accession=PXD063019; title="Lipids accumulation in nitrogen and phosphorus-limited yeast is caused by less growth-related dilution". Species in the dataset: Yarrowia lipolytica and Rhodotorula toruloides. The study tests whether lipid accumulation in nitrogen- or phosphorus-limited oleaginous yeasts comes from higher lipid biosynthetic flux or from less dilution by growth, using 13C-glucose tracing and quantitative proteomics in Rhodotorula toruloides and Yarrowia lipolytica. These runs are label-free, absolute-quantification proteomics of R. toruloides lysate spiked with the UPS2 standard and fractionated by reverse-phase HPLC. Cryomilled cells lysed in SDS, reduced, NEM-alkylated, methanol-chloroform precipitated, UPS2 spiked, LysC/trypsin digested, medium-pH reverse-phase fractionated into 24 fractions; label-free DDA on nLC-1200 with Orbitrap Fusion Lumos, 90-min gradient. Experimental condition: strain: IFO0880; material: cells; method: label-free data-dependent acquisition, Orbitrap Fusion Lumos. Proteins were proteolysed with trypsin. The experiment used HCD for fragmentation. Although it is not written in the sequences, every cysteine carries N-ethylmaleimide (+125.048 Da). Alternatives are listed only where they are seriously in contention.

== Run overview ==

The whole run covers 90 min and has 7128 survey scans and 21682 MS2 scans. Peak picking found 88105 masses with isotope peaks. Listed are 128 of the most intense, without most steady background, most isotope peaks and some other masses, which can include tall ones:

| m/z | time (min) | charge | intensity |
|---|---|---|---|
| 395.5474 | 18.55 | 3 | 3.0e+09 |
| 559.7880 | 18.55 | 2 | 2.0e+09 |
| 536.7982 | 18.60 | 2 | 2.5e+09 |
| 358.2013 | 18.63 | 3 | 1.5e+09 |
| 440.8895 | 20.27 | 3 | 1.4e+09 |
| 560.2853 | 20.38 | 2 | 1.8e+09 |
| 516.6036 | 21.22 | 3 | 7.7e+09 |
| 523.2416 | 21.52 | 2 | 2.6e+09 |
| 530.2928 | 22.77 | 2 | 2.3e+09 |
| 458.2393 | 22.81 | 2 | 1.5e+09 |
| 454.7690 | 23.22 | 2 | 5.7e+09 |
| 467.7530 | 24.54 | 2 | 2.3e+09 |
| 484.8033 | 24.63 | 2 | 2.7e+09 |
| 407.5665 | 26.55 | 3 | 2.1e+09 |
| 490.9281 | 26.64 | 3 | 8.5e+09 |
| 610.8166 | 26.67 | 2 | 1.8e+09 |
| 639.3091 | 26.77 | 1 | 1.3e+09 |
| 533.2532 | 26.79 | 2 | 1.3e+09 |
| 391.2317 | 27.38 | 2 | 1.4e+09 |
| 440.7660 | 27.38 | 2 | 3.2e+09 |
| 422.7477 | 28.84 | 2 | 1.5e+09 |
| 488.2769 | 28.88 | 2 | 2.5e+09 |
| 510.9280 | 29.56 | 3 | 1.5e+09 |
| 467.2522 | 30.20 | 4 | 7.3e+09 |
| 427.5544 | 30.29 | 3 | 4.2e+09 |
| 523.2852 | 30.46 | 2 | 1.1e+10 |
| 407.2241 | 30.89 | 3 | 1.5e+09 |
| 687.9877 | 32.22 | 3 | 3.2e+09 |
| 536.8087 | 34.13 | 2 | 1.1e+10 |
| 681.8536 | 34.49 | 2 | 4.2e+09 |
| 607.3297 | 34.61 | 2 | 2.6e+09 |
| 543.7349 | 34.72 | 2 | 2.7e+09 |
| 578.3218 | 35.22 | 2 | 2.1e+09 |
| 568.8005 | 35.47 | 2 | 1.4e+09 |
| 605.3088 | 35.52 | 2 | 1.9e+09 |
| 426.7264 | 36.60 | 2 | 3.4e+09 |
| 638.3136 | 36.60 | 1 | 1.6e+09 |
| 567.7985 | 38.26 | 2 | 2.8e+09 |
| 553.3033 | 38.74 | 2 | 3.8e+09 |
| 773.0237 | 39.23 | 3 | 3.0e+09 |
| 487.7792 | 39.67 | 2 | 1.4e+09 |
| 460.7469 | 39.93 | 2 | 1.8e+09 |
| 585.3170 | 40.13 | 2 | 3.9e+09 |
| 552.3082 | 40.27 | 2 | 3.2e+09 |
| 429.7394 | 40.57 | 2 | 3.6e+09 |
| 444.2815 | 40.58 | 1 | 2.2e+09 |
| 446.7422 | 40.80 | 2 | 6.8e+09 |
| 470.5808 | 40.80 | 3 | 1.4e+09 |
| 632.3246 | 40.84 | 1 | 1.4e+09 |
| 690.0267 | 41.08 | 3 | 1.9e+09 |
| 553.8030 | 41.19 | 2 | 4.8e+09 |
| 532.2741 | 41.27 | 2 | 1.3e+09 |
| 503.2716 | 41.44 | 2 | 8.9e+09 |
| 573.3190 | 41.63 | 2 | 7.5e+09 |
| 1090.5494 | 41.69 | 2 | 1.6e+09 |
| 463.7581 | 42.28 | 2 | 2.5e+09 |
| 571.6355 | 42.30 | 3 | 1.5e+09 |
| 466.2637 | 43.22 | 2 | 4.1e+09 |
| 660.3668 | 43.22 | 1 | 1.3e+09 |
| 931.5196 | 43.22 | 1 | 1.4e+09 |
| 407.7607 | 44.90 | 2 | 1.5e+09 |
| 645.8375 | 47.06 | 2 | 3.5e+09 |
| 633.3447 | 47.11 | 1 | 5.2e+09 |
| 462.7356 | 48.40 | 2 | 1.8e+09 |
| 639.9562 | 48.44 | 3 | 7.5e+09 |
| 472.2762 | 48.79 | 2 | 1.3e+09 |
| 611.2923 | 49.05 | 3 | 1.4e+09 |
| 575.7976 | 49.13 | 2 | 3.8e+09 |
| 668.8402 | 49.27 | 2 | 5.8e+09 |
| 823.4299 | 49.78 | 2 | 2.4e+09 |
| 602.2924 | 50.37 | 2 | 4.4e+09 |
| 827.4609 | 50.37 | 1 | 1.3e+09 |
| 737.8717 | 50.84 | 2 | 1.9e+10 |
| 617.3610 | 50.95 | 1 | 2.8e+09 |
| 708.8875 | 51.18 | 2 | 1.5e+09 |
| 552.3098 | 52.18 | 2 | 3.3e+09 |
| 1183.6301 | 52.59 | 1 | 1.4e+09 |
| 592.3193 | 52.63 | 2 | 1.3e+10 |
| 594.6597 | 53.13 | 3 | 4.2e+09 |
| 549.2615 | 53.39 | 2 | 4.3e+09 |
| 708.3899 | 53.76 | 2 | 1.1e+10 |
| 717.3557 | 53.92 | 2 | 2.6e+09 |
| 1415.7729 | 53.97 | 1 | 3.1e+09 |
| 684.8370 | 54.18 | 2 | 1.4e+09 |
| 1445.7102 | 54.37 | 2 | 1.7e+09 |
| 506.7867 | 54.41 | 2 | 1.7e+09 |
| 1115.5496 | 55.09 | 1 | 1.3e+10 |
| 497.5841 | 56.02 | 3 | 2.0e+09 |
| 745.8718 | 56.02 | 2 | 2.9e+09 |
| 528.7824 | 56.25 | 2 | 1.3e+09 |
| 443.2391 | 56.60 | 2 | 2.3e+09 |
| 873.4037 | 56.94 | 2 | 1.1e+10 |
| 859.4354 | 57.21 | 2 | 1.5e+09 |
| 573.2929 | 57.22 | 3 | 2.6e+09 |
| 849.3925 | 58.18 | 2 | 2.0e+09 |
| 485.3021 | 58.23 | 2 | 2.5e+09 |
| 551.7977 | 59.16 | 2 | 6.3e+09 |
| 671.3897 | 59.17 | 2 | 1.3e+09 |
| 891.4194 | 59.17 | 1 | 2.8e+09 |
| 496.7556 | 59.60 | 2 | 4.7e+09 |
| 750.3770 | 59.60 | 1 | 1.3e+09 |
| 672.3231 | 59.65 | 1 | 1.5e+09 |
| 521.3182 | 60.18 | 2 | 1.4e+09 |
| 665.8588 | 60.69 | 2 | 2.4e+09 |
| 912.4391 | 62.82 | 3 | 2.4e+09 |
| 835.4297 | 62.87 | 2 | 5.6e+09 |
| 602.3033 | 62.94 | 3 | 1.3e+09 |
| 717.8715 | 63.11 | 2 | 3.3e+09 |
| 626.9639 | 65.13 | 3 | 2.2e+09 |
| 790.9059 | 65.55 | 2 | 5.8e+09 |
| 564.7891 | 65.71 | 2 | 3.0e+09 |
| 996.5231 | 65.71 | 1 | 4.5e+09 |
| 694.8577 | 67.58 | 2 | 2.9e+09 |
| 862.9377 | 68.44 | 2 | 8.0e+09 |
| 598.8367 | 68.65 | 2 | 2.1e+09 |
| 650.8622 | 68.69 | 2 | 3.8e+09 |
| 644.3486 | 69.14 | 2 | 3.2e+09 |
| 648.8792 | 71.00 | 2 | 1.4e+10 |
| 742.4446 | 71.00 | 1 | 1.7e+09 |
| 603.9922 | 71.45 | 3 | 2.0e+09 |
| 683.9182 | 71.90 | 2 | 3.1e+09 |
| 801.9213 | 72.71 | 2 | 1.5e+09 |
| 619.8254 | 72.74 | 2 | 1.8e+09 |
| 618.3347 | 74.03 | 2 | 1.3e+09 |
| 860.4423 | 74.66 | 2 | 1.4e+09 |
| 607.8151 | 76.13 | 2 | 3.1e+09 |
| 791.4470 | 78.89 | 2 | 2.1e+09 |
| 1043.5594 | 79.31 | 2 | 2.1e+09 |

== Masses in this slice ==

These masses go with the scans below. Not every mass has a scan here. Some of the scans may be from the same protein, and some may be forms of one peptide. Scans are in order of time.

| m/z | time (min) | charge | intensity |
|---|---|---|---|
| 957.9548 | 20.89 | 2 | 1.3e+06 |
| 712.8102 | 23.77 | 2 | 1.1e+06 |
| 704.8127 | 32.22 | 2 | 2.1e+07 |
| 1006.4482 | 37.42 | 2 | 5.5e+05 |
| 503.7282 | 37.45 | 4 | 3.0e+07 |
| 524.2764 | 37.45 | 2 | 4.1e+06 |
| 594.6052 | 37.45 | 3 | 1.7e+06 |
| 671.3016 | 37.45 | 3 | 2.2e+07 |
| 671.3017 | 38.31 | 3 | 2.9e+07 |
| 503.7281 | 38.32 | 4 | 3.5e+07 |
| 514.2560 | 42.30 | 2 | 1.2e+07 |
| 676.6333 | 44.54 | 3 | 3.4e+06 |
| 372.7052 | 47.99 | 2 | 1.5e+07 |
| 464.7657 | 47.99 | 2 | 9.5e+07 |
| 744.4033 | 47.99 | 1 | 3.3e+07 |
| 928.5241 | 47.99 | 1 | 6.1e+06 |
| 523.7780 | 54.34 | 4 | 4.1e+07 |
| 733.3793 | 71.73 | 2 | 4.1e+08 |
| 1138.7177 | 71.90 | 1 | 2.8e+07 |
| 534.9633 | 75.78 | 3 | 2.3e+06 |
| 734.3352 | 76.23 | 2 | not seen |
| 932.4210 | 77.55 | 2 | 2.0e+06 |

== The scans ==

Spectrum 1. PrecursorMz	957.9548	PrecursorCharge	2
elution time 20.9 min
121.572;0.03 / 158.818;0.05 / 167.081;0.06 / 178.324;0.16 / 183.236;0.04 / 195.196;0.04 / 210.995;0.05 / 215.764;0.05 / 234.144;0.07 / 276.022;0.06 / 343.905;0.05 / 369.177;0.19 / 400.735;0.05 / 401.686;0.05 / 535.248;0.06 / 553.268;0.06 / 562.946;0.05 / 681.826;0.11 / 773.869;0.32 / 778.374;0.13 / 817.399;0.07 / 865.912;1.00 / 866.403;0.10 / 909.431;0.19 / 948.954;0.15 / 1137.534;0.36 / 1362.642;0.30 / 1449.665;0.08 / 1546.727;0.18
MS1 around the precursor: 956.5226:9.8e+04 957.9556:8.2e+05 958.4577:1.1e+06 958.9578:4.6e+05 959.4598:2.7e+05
Candidate peptides:
1. PSPSPSPQPNSASTSASTSK, 0.90
Source protein: DNA-(apurinic or apyrimidinic site) endonuclease (FGENESH: predicted gene_2.439, A0A0K3C6V8)
Matched peaks:
- 234.144: y2
- 1137.534: y12
- 1362.642: y14
- 681.826: y14²⁺
- 1449.665: y15
- 1546.727: y16
- 773.869: y16²⁺
- 817.399: y17²⁺
- 865.912: y18²⁺
- 909.431: y19²⁺
- 369.177: b4
- 553.268: b6
- 778.374: b8
- 167.081: b2-H2O
- 535.248: b6-H2O
- 948.954: parent-H2O²⁺

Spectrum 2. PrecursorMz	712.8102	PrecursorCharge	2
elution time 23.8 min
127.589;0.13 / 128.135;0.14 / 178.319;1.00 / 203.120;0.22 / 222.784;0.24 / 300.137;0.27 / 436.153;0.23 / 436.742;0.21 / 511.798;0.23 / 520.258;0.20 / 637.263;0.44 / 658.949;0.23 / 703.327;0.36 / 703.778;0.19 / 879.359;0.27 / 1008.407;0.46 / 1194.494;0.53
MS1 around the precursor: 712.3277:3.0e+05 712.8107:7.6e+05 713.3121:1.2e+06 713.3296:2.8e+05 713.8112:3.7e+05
Candidate peptides:
1. VMSVEQNGEEM(ox)R, 0.90
Source protein: Man1-Src1p-C-terminal domain-domain containing protein (FGENESH: predicted gene_7.45, A0A0K3CDL7)
Matched peaks:
- 637.263: y5
- 879.359: y7
- 1008.407: y8
- 1194.494: y10
- 300.137: b3-H2O
- 203.120: a2

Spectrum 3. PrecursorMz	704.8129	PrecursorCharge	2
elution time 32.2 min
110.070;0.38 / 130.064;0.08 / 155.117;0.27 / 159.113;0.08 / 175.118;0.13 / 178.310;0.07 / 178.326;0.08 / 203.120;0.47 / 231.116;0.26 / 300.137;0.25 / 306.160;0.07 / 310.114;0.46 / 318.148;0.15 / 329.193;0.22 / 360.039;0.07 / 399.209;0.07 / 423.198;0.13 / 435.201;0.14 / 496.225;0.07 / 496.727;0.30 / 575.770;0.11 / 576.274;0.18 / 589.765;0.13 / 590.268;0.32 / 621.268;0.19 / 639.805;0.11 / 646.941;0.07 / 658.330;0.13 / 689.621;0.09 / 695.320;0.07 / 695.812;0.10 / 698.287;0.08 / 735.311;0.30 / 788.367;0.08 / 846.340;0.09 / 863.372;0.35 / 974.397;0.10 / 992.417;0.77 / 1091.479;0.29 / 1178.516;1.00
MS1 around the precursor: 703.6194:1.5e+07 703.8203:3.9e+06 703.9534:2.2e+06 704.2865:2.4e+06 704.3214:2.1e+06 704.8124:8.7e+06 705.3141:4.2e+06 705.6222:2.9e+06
Against scan 2, the neutral mass is about 15.99 Da lighter. Moved by the same mass: scan 2's y5 to 621.268, y7 to 863.372, y8 to 992.417, y10 to 1178.516.
Candidate peptides:
1. VMSVEQNGEEMR, 0.99
Source protein: Man1-Src1p-C-terminal domain-domain containing protein (FGENESH: predicted gene_7.45, A0A0K3CDL7)
Matched peaks:
- 175.118: y1
- 306.160: y2
- 435.201: y3
- 621.268: y5
- 735.311: y6
- 863.372: y7
- 992.417: y8
- 1091.479: y9
- 1178.516: y10
- 589.765: y10²⁺
- 231.116: b2
- 318.148: b3
- 788.367: b7
- 846.340: y7-NH3
- 974.397: y8-H2O
- 300.137: b3-H2O
- 399.209: b4-H2O
- 203.120: a2
- 695.812: parent-H2O²⁺

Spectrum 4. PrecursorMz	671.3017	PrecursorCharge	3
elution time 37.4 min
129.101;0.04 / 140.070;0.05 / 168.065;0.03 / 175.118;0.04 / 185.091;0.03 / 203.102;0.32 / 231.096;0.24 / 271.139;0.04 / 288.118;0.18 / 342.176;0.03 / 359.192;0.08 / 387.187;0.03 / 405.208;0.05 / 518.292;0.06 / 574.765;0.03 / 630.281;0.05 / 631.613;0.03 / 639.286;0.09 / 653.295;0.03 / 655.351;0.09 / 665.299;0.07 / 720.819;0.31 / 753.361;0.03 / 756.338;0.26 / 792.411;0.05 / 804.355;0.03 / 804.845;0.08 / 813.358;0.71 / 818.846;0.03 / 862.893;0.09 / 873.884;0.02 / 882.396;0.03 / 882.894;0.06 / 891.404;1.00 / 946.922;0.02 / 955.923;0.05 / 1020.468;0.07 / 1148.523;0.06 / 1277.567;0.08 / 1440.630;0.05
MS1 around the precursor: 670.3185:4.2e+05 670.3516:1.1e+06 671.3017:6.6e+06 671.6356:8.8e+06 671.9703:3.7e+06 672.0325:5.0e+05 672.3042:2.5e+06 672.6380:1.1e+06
Candidate peptides:
1. TEGVNAYEQCHHLTER, 0.99
Source protein: FGENESH: predicted gene_3.195 protein (FGENESH: predicted gene_3.195, A0A0K3CAJ1)
Matched peaks:
- 175.118: y1
- 405.208: y3
- 518.292: y4
- 655.351: y5
- 792.411: y6
- 1020.468: y7
- 1148.523: y8
- 574.765: y8²⁺
- 1277.567: y9
- 639.286: y9²⁺
- 1440.630: y10
- 720.819: y10²⁺
- 756.338: y11²⁺
- 813.358: y12²⁺
- 862.893: y13²⁺
- 891.404: y14²⁺
- 955.923: y15²⁺
- 231.096: b2
- 288.118: b3
- 387.187: b4
- 804.355: b13²⁺
- 630.281: y9-H2O²⁺
- 804.845: y12-NH3²⁺
- 882.396: y14-H2O²⁺
- 882.894: y14-NH3²⁺
- 946.922: y15-H2O²⁺
- 203.102: a2
- 359.192: a4
- 665.299: parent-H2O³⁺
- 271.139: internal GVN
- 342.176: internal GVNA

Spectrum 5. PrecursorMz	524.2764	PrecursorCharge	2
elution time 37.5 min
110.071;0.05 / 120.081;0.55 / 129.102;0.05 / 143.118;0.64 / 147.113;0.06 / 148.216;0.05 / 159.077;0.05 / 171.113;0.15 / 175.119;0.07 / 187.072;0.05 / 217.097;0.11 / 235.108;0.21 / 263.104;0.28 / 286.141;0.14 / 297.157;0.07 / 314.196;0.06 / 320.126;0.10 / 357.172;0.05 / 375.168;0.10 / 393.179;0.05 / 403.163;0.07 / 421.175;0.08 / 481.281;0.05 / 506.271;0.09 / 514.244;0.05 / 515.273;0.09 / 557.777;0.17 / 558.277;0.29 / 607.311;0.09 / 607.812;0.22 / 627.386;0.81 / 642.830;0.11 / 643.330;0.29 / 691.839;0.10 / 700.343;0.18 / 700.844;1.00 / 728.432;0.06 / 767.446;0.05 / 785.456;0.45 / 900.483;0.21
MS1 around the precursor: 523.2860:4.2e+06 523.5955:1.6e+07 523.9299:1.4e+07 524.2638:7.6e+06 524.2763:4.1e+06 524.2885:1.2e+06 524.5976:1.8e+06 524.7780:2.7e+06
Candidate peptides:
1. FDGTPAQLAK, 0.99
Source protein: Polynucleotide kinase 3 phosphatase-domain containing protein (AAT19DRAFT_15708, A0A2T0A4M1)
Matched peaks:
- 147.113: y1
- 627.386: y6
- 314.196: y6²⁺
- 728.432: y7
- 785.456: y8
- 900.483: y9
- 263.104: b2
- 320.126: b3
- 421.175: b4
- 129.102: y1-H2O
- 767.446: y8-H2O
- 403.163: b4-H2O
- 235.108: a2
- 393.179: a4
- 515.273: parent-H2O²⁺
- 159.077: internal GT
- 297.157: internal PAQ
- 481.281: internal PAQLA
- 120.081: F immonium

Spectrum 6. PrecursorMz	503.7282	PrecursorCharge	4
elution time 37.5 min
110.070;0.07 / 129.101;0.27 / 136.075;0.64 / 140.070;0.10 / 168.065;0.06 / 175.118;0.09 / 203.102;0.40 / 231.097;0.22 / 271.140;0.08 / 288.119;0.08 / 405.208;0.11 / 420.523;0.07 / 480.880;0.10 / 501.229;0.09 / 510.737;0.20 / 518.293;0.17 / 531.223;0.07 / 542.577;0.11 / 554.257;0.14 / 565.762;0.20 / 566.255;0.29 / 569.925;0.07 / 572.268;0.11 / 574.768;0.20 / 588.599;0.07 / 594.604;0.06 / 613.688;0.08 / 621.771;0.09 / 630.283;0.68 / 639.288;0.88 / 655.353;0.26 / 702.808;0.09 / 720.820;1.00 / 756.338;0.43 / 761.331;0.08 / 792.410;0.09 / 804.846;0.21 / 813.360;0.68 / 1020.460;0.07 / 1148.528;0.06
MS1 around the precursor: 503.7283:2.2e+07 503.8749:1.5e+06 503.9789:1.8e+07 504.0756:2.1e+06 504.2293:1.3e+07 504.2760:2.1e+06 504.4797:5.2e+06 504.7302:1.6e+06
Same neutral mass as scan 4, in a different charge state and at about the same time. The peaks in common include that scan's y6, y7, y8, y8²⁺, y9²⁺, y10²⁺, y11²⁺ and y12²⁺.
Candidate peptides:
1. TEGVNAYEQCHHLTER, 0.99
Source protein: FGENESH: predicted gene_3.195 protein (FGENESH: predicted gene_3.195, A0A0K3CAJ1)
Matched peaks:
- 175.118: y1
- 405.208: y3
- 518.293: y4
- 655.353: y5
- 792.410: y6
- 1020.460: y7
- 510.737: y7²⁺
- 1148.528: y8
- 574.768: y8²⁺
- 639.288: y9²⁺
- 720.820: y10²⁺
- 480.880: y10³⁺
- 756.338: y11²⁺
- 813.360: y12²⁺
- 542.577: y12³⁺
- 594.604: y14³⁺
- 231.097: b2
- 288.119: b3
- 501.229: b5
- 572.268: b6
- 565.762: y8-H2O²⁺
- 566.255: y8-NH3²⁺
- 630.283: y9-H2O²⁺
- 804.846: y12-NH3²⁺
- 554.257: b6-H2O
- 203.102: a2
- 271.140: internal GVN
- 110.070: H immonium
- 136.075: Y immonium

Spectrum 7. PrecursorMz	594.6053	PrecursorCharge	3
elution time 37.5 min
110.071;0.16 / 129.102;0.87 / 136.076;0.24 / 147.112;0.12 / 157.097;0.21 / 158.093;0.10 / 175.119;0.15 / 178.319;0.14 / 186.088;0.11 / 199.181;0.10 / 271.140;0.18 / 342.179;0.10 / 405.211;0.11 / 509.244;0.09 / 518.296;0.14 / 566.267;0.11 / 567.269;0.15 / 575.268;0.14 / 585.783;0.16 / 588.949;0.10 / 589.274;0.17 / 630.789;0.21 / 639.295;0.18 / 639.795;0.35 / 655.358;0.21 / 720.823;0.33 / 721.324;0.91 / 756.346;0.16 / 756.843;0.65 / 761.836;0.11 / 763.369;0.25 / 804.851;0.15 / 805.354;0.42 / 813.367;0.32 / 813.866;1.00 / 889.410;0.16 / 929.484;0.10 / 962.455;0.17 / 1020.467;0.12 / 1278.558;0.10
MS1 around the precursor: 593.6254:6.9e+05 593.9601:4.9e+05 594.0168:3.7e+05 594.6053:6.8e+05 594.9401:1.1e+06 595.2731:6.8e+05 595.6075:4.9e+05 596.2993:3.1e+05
Against scan 4, the neutral mass is about 230.09 Da lighter. The two peak together, so the shorter may have broken off the longer in the ion source. Recurring here: that scan's y3, y4, y5, y7, y9²⁺, y10²⁺, y11²⁺ and y12²⁺. Moved by the same mass: scan 4's b4 to 157.097 (b2 here).
Candidate peptides:
1. GVNAYEQCHHLTER, 0.99
Source protein: FGENESH: predicted gene_3.195 protein (FGENESH: predicted gene_3.195, A0A0K3CAJ1)
Matched peaks:
- 175.119: y1
- 405.211: y3
- 518.296: y4
- 655.358: y5
- 1020.467: y7
- 639.295: y9²⁺
- 720.823: y10²⁺
- 756.346: y11²⁺
- 813.367: y12²⁺
- 157.097: b2
- 271.140: b3
- 342.179: b4
- 158.093: y1-NH3
- 566.267: y8-NH3²⁺
- 630.789: y9-NH3²⁺
- 804.851: y12-NH3²⁺
- 129.102: a2
- 110.071: H immonium
- 136.076: Y immonium

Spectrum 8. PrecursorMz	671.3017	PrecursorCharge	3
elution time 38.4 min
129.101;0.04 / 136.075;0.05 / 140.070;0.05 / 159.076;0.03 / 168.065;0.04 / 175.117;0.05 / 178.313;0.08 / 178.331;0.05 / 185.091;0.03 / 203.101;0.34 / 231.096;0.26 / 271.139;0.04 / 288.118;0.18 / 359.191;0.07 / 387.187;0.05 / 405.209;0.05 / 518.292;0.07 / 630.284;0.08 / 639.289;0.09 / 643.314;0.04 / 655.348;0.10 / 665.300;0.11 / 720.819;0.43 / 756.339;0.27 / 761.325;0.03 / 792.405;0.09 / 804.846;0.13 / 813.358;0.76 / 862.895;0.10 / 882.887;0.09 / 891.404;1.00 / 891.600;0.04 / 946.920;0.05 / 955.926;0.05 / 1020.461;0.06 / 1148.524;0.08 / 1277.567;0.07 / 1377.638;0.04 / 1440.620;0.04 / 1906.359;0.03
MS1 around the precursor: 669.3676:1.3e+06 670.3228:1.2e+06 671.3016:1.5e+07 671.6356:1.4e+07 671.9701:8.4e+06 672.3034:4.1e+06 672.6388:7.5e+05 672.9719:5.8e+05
Same precursor as scan 4. The peaks in common include scan 4's y9²⁺, y10, y10²⁺, y11²⁺, y12²⁺, y13²⁺, y14²⁺ and y15²⁺.
Candidate peptides:
1. TEGVNAYEQCHHLTER, 0.99
Source protein: FGENESH: predicted gene_3.195 protein (FGENESH: predicted gene_3.195, A0A0K3CAJ1)
Matched peaks:
- 175.117: y1
- 405.209: y3
- 518.292: y4
- 655.348: y5
- 792.405: y6
- 1020.461: y7
- 1148.524: y8
- 1277.567: y9
- 639.289: y9²⁺
- 1440.620: y10
- 720.819: y10²⁺
- 756.339: y11²⁺
- 813.358: y12²⁺
- 862.895: y13²⁺
- 891.404: y14²⁺
- 955.926: y15²⁺
- 231.096: b2
- 288.118: b3
- 387.187: b4
- 630.284: y9-H2O²⁺
- 804.846: y12-NH3²⁺
- 882.887: y14-NH3²⁺
- 946.920: y15-H2O²⁺
- 203.101: a2
- 359.191: a4
- 665.300: parent-H2O³⁺
- 271.139: internal GVN
- 136.075: Y immonium

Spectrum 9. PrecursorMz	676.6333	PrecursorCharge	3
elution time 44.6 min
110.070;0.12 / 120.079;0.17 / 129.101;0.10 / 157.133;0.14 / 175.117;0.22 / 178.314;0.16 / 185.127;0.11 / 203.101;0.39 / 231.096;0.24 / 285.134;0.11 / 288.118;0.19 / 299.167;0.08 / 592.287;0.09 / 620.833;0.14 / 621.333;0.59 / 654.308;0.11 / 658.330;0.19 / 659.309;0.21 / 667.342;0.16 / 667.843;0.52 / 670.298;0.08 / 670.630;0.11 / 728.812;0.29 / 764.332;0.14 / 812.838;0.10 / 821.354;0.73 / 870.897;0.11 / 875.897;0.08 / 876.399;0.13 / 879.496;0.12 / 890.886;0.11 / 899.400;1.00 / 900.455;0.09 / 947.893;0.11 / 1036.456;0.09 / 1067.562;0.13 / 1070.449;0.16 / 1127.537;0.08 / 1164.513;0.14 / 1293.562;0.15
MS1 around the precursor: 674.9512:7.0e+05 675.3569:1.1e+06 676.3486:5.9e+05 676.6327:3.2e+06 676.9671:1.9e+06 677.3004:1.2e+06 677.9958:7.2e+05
Candidate peptides:
1. TEGVNAYEQCHH(ox)LTER, 0.40
2. TEGVNAYEQCH(ox)HLTER, 0.30
The site of the modification is ambiguous.
Source protein: FGENESH: predicted gene_3.195 protein (FGENESH: predicted gene_3.195, A0A0K3CAJ1), if the peptide is right
Matched peaks (best match):
- 175.117: y1
- 1036.456: y7
- 1164.513: y8
- 1293.562: y9
- 728.812: y10²⁺
- 764.332: y11²⁺
- 821.354: y12²⁺
- 870.897: y13²⁺
- 899.400: y14²⁺
- 231.096: b2
- 288.118: b3
- 654.308: y5-NH3
- 812.838: y12-NH3²⁺
- 890.886: y14-NH3²⁺
- 203.101: a2
- 670.630: parent-H2O³⁺
- 110.070: H immonium

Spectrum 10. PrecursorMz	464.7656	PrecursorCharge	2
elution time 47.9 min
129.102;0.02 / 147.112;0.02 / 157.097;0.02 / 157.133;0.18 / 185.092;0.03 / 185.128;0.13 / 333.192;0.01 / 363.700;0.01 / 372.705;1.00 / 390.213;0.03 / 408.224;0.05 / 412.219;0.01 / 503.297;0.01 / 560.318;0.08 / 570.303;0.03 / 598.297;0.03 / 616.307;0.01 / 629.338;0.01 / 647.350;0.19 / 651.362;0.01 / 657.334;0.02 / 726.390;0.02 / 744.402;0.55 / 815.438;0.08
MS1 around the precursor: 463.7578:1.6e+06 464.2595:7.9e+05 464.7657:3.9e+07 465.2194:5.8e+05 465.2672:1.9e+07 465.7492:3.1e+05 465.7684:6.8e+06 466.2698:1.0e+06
Candidate peptides:
1. IAPSGLGWK, 0.99
Source protein: FACT complex subunit POB3 (RHTO0S_12e03730g, A0A061BEP3)
Matched peaks:
- 147.112: y1
- 333.192: y2
- 390.213: y3
- 503.297: y4
- 560.318: y5
- 647.350: y6
- 744.402: y7
- 372.705: y7²⁺
- 815.438: y8
- 408.224: y8²⁺
- 185.128: b2
- 129.102: y1-H2O
- 629.338: y6-H2O
- 726.390: y7-H2O
- 363.700: y7-H2O²⁺
- 157.133: a2
- 157.097: internal PS-CO
- 185.092: internal PS
- 412.219: internal PSGLG
- 598.297: internal PSGLGW

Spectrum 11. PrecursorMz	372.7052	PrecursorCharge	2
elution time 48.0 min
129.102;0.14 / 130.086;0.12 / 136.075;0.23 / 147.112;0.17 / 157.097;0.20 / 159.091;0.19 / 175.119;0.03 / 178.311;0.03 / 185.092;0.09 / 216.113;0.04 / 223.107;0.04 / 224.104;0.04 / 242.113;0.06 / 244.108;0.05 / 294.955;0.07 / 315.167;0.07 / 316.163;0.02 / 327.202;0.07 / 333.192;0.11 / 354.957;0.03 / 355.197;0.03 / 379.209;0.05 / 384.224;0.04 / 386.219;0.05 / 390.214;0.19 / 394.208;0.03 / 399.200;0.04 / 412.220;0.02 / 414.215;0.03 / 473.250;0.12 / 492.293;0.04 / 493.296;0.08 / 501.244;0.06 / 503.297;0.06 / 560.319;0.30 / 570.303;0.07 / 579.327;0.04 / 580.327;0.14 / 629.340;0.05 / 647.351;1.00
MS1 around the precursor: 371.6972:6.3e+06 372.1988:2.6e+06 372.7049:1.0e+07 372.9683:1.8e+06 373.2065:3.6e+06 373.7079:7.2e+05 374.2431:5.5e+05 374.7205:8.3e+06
Against scan 10, the neutral mass is about 184.12 Da lighter. The two peak together, so the shorter may have broken off the longer in the ion source. Shared peaks include that scan's y1, y2, y3, y4, y5 and y6.
Candidate peptides:
1. PSGLGWK, 0.99
Source protein: FACT complex subunit POB3 (RHTO0S_12e03730g, A0A061BEP3)
Matched peaks:
- 147.112: y1
- 333.192: y2
- 390.214: y3
- 503.297: y4
- 560.319: y5
- 647.351: y6
- 185.092: b2
- 242.113: b3
- 355.197: b4
- 412.220: b5
- 129.102: y1-H2O
- 130.086: y1-NH3
- 316.163: y2-NH3
- 629.340: y6-H2O
- 224.104: b3-H2O
- 394.208: b5-H2O
- 157.097: a2
- 327.202: a4
- 384.224: a5
- 216.113: internal GW-CO
- 244.108: internal GW
- 315.167: internal SGLG
- 414.215: internal GLGW
- 159.091: W immonium

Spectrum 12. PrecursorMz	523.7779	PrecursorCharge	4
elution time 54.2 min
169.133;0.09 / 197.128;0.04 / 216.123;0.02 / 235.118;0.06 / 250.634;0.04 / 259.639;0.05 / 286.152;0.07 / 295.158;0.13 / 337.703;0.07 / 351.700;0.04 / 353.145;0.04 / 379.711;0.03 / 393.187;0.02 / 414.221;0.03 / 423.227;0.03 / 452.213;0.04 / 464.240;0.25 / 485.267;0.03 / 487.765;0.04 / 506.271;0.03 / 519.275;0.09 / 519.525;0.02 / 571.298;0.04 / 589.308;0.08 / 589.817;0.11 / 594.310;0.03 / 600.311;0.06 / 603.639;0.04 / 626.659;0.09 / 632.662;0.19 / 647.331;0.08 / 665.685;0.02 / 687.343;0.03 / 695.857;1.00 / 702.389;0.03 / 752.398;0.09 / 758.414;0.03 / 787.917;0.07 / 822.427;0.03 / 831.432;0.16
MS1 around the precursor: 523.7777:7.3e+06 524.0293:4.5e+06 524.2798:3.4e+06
Candidate peptides:
1. PVPHSAIPDNYREILQSR, 0.99
Source protein: FGENESH: predicted gene_3.195 protein (FGENESH: predicted gene_3.195, A0A0K3CAJ1)
Matched peaks:
- 589.817: y9²⁺
- 647.331: y10²⁺
- 695.857: y11²⁺
- 464.240: y11³⁺
- 752.398: y12²⁺
- 787.917: y13²⁺
- 831.432: y14²⁺
- 600.311: y15³⁺
- 632.662: y16³⁺
- 665.685: y17³⁺
- 197.128: b2
- 216.123: b4²⁺
- 259.639: b5²⁺
- 589.308: b6
- 295.158: b6²⁺
- 702.389: b7
- 351.700: b7²⁺
- 687.343: y11-NH3²⁺
- 822.427: y14-H2O²⁺
- 250.634: b5-H2O²⁺
- 571.298: b6-H2O
- 286.152: b6-H2O²⁺
- 169.133: a2
- 519.275: parent-H2O⁴⁺
- 519.525: parent-NH3⁴⁺
- 235.118: internal PH
- 393.187: internal PHSA
- 506.271: internal PHSAI

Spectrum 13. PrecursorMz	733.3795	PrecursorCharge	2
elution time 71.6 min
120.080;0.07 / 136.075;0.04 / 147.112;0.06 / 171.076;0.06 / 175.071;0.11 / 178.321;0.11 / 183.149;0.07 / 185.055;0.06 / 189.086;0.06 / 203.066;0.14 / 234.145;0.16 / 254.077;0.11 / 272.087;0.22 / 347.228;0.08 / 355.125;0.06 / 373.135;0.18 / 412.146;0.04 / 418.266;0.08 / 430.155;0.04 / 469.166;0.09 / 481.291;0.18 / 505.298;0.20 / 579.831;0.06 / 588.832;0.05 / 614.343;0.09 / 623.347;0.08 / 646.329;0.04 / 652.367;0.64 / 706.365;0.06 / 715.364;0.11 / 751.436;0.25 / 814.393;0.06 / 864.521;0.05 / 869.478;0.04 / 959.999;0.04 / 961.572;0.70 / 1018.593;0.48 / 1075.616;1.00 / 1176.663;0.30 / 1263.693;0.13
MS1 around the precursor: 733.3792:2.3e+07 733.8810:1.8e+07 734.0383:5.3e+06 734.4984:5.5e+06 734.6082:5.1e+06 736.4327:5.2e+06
Candidate peptides:
1. DSSTGGPLVFSALSK, 0.99
Source protein: FACT complex subunit POB3 (RHTO0S_12e03730g, A0A061BEP3)
Matched peaks:
- 147.112: y1
- 234.145: y2
- 347.228: y3
- 418.266: y4
- 505.298: y5
- 652.367: y6
- 751.436: y7
- 864.521: y8
- 961.572: y9
- 481.291: y9²⁺
- 1018.593: y10
- 1075.616: y11
- 1176.663: y12
- 588.832: y12²⁺
- 1263.693: y13
- 203.066: b2
- 814.393: b9
- 579.831: y12-H2O²⁺
- 623.347: y13-H2O²⁺
- 185.055: b2-H2O
- 272.087: b3-H2O
- 373.135: b4-H2O
- 430.155: b5-H2O
- 175.071: a2
- 171.076: internal ST-H2O
- 189.086: internal ST
- 120.080: F immonium

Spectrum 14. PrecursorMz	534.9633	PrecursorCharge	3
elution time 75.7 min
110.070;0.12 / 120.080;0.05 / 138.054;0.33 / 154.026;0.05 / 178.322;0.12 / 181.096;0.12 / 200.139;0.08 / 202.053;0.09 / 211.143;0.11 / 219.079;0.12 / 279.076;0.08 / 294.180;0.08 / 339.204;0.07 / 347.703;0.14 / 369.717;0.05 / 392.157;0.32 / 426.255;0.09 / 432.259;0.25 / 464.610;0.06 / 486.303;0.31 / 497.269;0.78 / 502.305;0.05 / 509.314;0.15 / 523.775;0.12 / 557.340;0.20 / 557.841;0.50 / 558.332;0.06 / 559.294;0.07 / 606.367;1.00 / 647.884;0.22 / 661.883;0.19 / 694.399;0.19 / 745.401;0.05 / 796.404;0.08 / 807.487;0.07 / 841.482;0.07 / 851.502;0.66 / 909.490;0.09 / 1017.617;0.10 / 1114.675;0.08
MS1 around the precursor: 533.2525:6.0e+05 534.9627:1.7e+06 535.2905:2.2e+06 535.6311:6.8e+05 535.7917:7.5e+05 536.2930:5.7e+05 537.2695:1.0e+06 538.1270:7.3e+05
Candidate peptides: unidentified

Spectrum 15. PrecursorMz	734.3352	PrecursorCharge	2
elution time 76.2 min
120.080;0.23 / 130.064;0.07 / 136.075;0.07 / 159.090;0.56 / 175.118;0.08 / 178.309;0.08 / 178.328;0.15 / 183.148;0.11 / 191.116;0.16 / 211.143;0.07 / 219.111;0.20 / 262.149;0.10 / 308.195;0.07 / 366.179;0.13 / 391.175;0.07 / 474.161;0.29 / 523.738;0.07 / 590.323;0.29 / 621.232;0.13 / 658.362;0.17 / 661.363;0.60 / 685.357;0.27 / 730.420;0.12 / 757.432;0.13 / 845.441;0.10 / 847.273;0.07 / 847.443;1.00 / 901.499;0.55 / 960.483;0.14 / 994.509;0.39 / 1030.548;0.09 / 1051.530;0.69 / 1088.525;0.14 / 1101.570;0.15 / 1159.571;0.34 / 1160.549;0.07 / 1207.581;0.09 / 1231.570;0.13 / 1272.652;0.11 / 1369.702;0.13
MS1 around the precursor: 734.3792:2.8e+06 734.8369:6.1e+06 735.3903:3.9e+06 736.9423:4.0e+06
Candidate peptides:
1. DDWGFWATQVSR, 0.99
Source protein: Polynucleotide kinase 3 phosphatase-domain containing protein (AAT19DRAFT_15708, A0A2T0A4M1)
Matched peaks:
- 175.118: y1
- 262.149: y2
- 590.323: y5
- 661.363: y6
- 847.443: y7
- 994.509: y8
- 1051.530: y9
- 474.161: b4
- 621.232: b5
- 391.175: internal WGF
- 120.080: F immonium
- 159.090: W immonium

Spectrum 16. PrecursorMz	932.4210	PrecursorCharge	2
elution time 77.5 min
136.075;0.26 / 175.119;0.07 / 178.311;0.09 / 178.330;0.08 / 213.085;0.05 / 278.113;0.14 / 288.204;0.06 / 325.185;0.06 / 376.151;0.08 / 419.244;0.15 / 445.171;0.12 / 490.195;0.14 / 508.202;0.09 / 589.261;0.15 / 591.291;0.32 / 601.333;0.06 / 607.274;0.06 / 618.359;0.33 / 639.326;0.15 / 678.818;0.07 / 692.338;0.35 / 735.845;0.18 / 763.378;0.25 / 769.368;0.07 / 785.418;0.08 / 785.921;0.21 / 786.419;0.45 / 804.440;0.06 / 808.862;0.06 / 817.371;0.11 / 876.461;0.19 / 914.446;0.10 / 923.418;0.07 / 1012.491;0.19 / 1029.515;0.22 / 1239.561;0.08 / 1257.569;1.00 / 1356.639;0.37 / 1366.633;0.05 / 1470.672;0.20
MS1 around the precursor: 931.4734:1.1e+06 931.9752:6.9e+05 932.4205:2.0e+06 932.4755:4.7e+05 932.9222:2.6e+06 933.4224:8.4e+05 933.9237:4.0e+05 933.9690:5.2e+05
Candidate peptides:
1. ETYNVCH(ox)LATGDMLR, 0.99
Source protein: Adenylate kinase (FGENESH: predicted gene_7.363, A0A0K3CHK1)
Matched peaks:
- 175.119: y1
- 288.204: y2
- 419.244: y3
- 591.291: y5
- 692.338: y6
- 763.378: y7
- 876.461: y8
- 1029.515: y9
- 1257.569: y10
- 1356.639: y11
- 678.818: y11²⁺
- 1470.672: y12
- 735.845: y12²⁺
- 817.371: y13²⁺
- 508.202: b4
- 607.274: b5
- 1012.491: y9-NH3
- 1239.561: y10-H2O
- 808.862: y13-NH3²⁺
- 213.085: b2-H2O
- 376.151: b3-H2O
- 490.195: b4-H2O
- 589.261: b5-H2O
- 923.418: parent-H2O²⁺
- 278.113: internal YN
- 136.075: Y immonium

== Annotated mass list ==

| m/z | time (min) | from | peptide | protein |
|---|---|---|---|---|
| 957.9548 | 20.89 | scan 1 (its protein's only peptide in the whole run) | PSPSPSPQPNSASTSASTSK | DNA-(apurinic or apyrimidinic site) endonuclease (A0A0K3C6V8) (rests on one peptide) |
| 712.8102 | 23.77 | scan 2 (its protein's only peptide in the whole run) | VMSVEQNGEEM(ox)R | Man1-Src1p-C-terminal domain-domain containing protein (A0A0K3CDL7) (rests on one peptide) |
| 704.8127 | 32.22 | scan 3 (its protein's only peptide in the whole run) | VMSVEQNGEEMR | Man1-Src1p-C-terminal domain-domain containing protein (A0A0K3CDL7) (rests on one peptide) |
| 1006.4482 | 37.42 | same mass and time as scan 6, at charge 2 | TEGVNAYEQCHHLTER | FGENESH: predicted gene_3.195 protein (A0A0K3CAJ1) |
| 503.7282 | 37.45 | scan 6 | TEGVNAYEQCHHLTER | FGENESH: predicted gene_3.195 protein (A0A0K3CAJ1) |
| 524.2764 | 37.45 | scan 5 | FDGTPAQLAK | Polynucleotide kinase 3 phosphatase-domain containing protein (A0A2T0A4M1) |
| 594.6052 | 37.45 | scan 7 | GVNAYEQCHHLTER | FGENESH: predicted gene_3.195 protein (A0A0K3CAJ1) |
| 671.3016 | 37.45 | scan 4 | TEGVNAYEQCHHLTER | FGENESH: predicted gene_3.195 protein (A0A0K3CAJ1) |
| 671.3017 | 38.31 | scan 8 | TEGVNAYEQCHHLTER | FGENESH: predicted gene_3.195 protein (A0A0K3CAJ1) |
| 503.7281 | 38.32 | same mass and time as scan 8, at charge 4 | TEGVNAYEQCHHLTER | FGENESH: predicted gene_3.195 protein (A0A0K3CAJ1) |
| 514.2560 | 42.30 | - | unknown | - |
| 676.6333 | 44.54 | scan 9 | TEGVNAYEQCHH(ox)LTER (only a guess) | FGENESH: predicted gene_3.195 protein (A0A0K3CAJ1), if the peptide is right |
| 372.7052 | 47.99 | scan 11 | PSGLGWK | FACT complex subunit POB3 (A0A061BEP3) |
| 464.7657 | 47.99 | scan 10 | IAPSGLGWK | FACT complex subunit POB3 (A0A061BEP3) |
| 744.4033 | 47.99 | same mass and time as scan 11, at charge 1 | PSGLGWK | FACT complex subunit POB3 (A0A061BEP3) |
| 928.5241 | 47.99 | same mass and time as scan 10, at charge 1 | IAPSGLGWK | FACT complex subunit POB3 (A0A061BEP3) |
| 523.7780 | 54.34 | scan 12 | PVPHSAIPDNYREILQSR | FGENESH: predicted gene_3.195 protein (A0A0K3CAJ1) |
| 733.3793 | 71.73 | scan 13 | DSSTGGPLVFSALSK | FACT complex subunit POB3 (A0A061BEP3) |
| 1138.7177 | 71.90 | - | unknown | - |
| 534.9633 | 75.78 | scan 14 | unknown | - |
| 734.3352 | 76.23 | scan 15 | DDWGFWATQVSR | Polynucleotide kinase 3 phosphatase-domain containing protein (A0A2T0A4M1) |
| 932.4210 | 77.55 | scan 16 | ETYNVCH(ox)LATGDMLR | Adenylate kinase (A0A0K3CHK1) |

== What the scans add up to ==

- Scans 4, 6, 7, 8 and 12: 3 peptides of FGENESH: predicted gene_3.195 protein (FGENESH: predicted gene_3.195, A0A0K3CAJ1). These scans cover residues 2-19 and 46-61 of its 81 residues. Scan 9 may belong here too.
- Scans 5 and 15: 2 peptides of Polynucleotide kinase 3 phosphatase-domain containing protein (AAT19DRAFT_15708, A0A2T0A4M1). These scans cover residues 122-133 and 466-475 of its 509 residues.
- Scans 10, 11 and 13: 3 peptides of FACT complex subunit POB3 (RHTO0S_12e03730g, A0A061BEP3). These scans cover residues 23-31 and 450-464 of its 586 residues.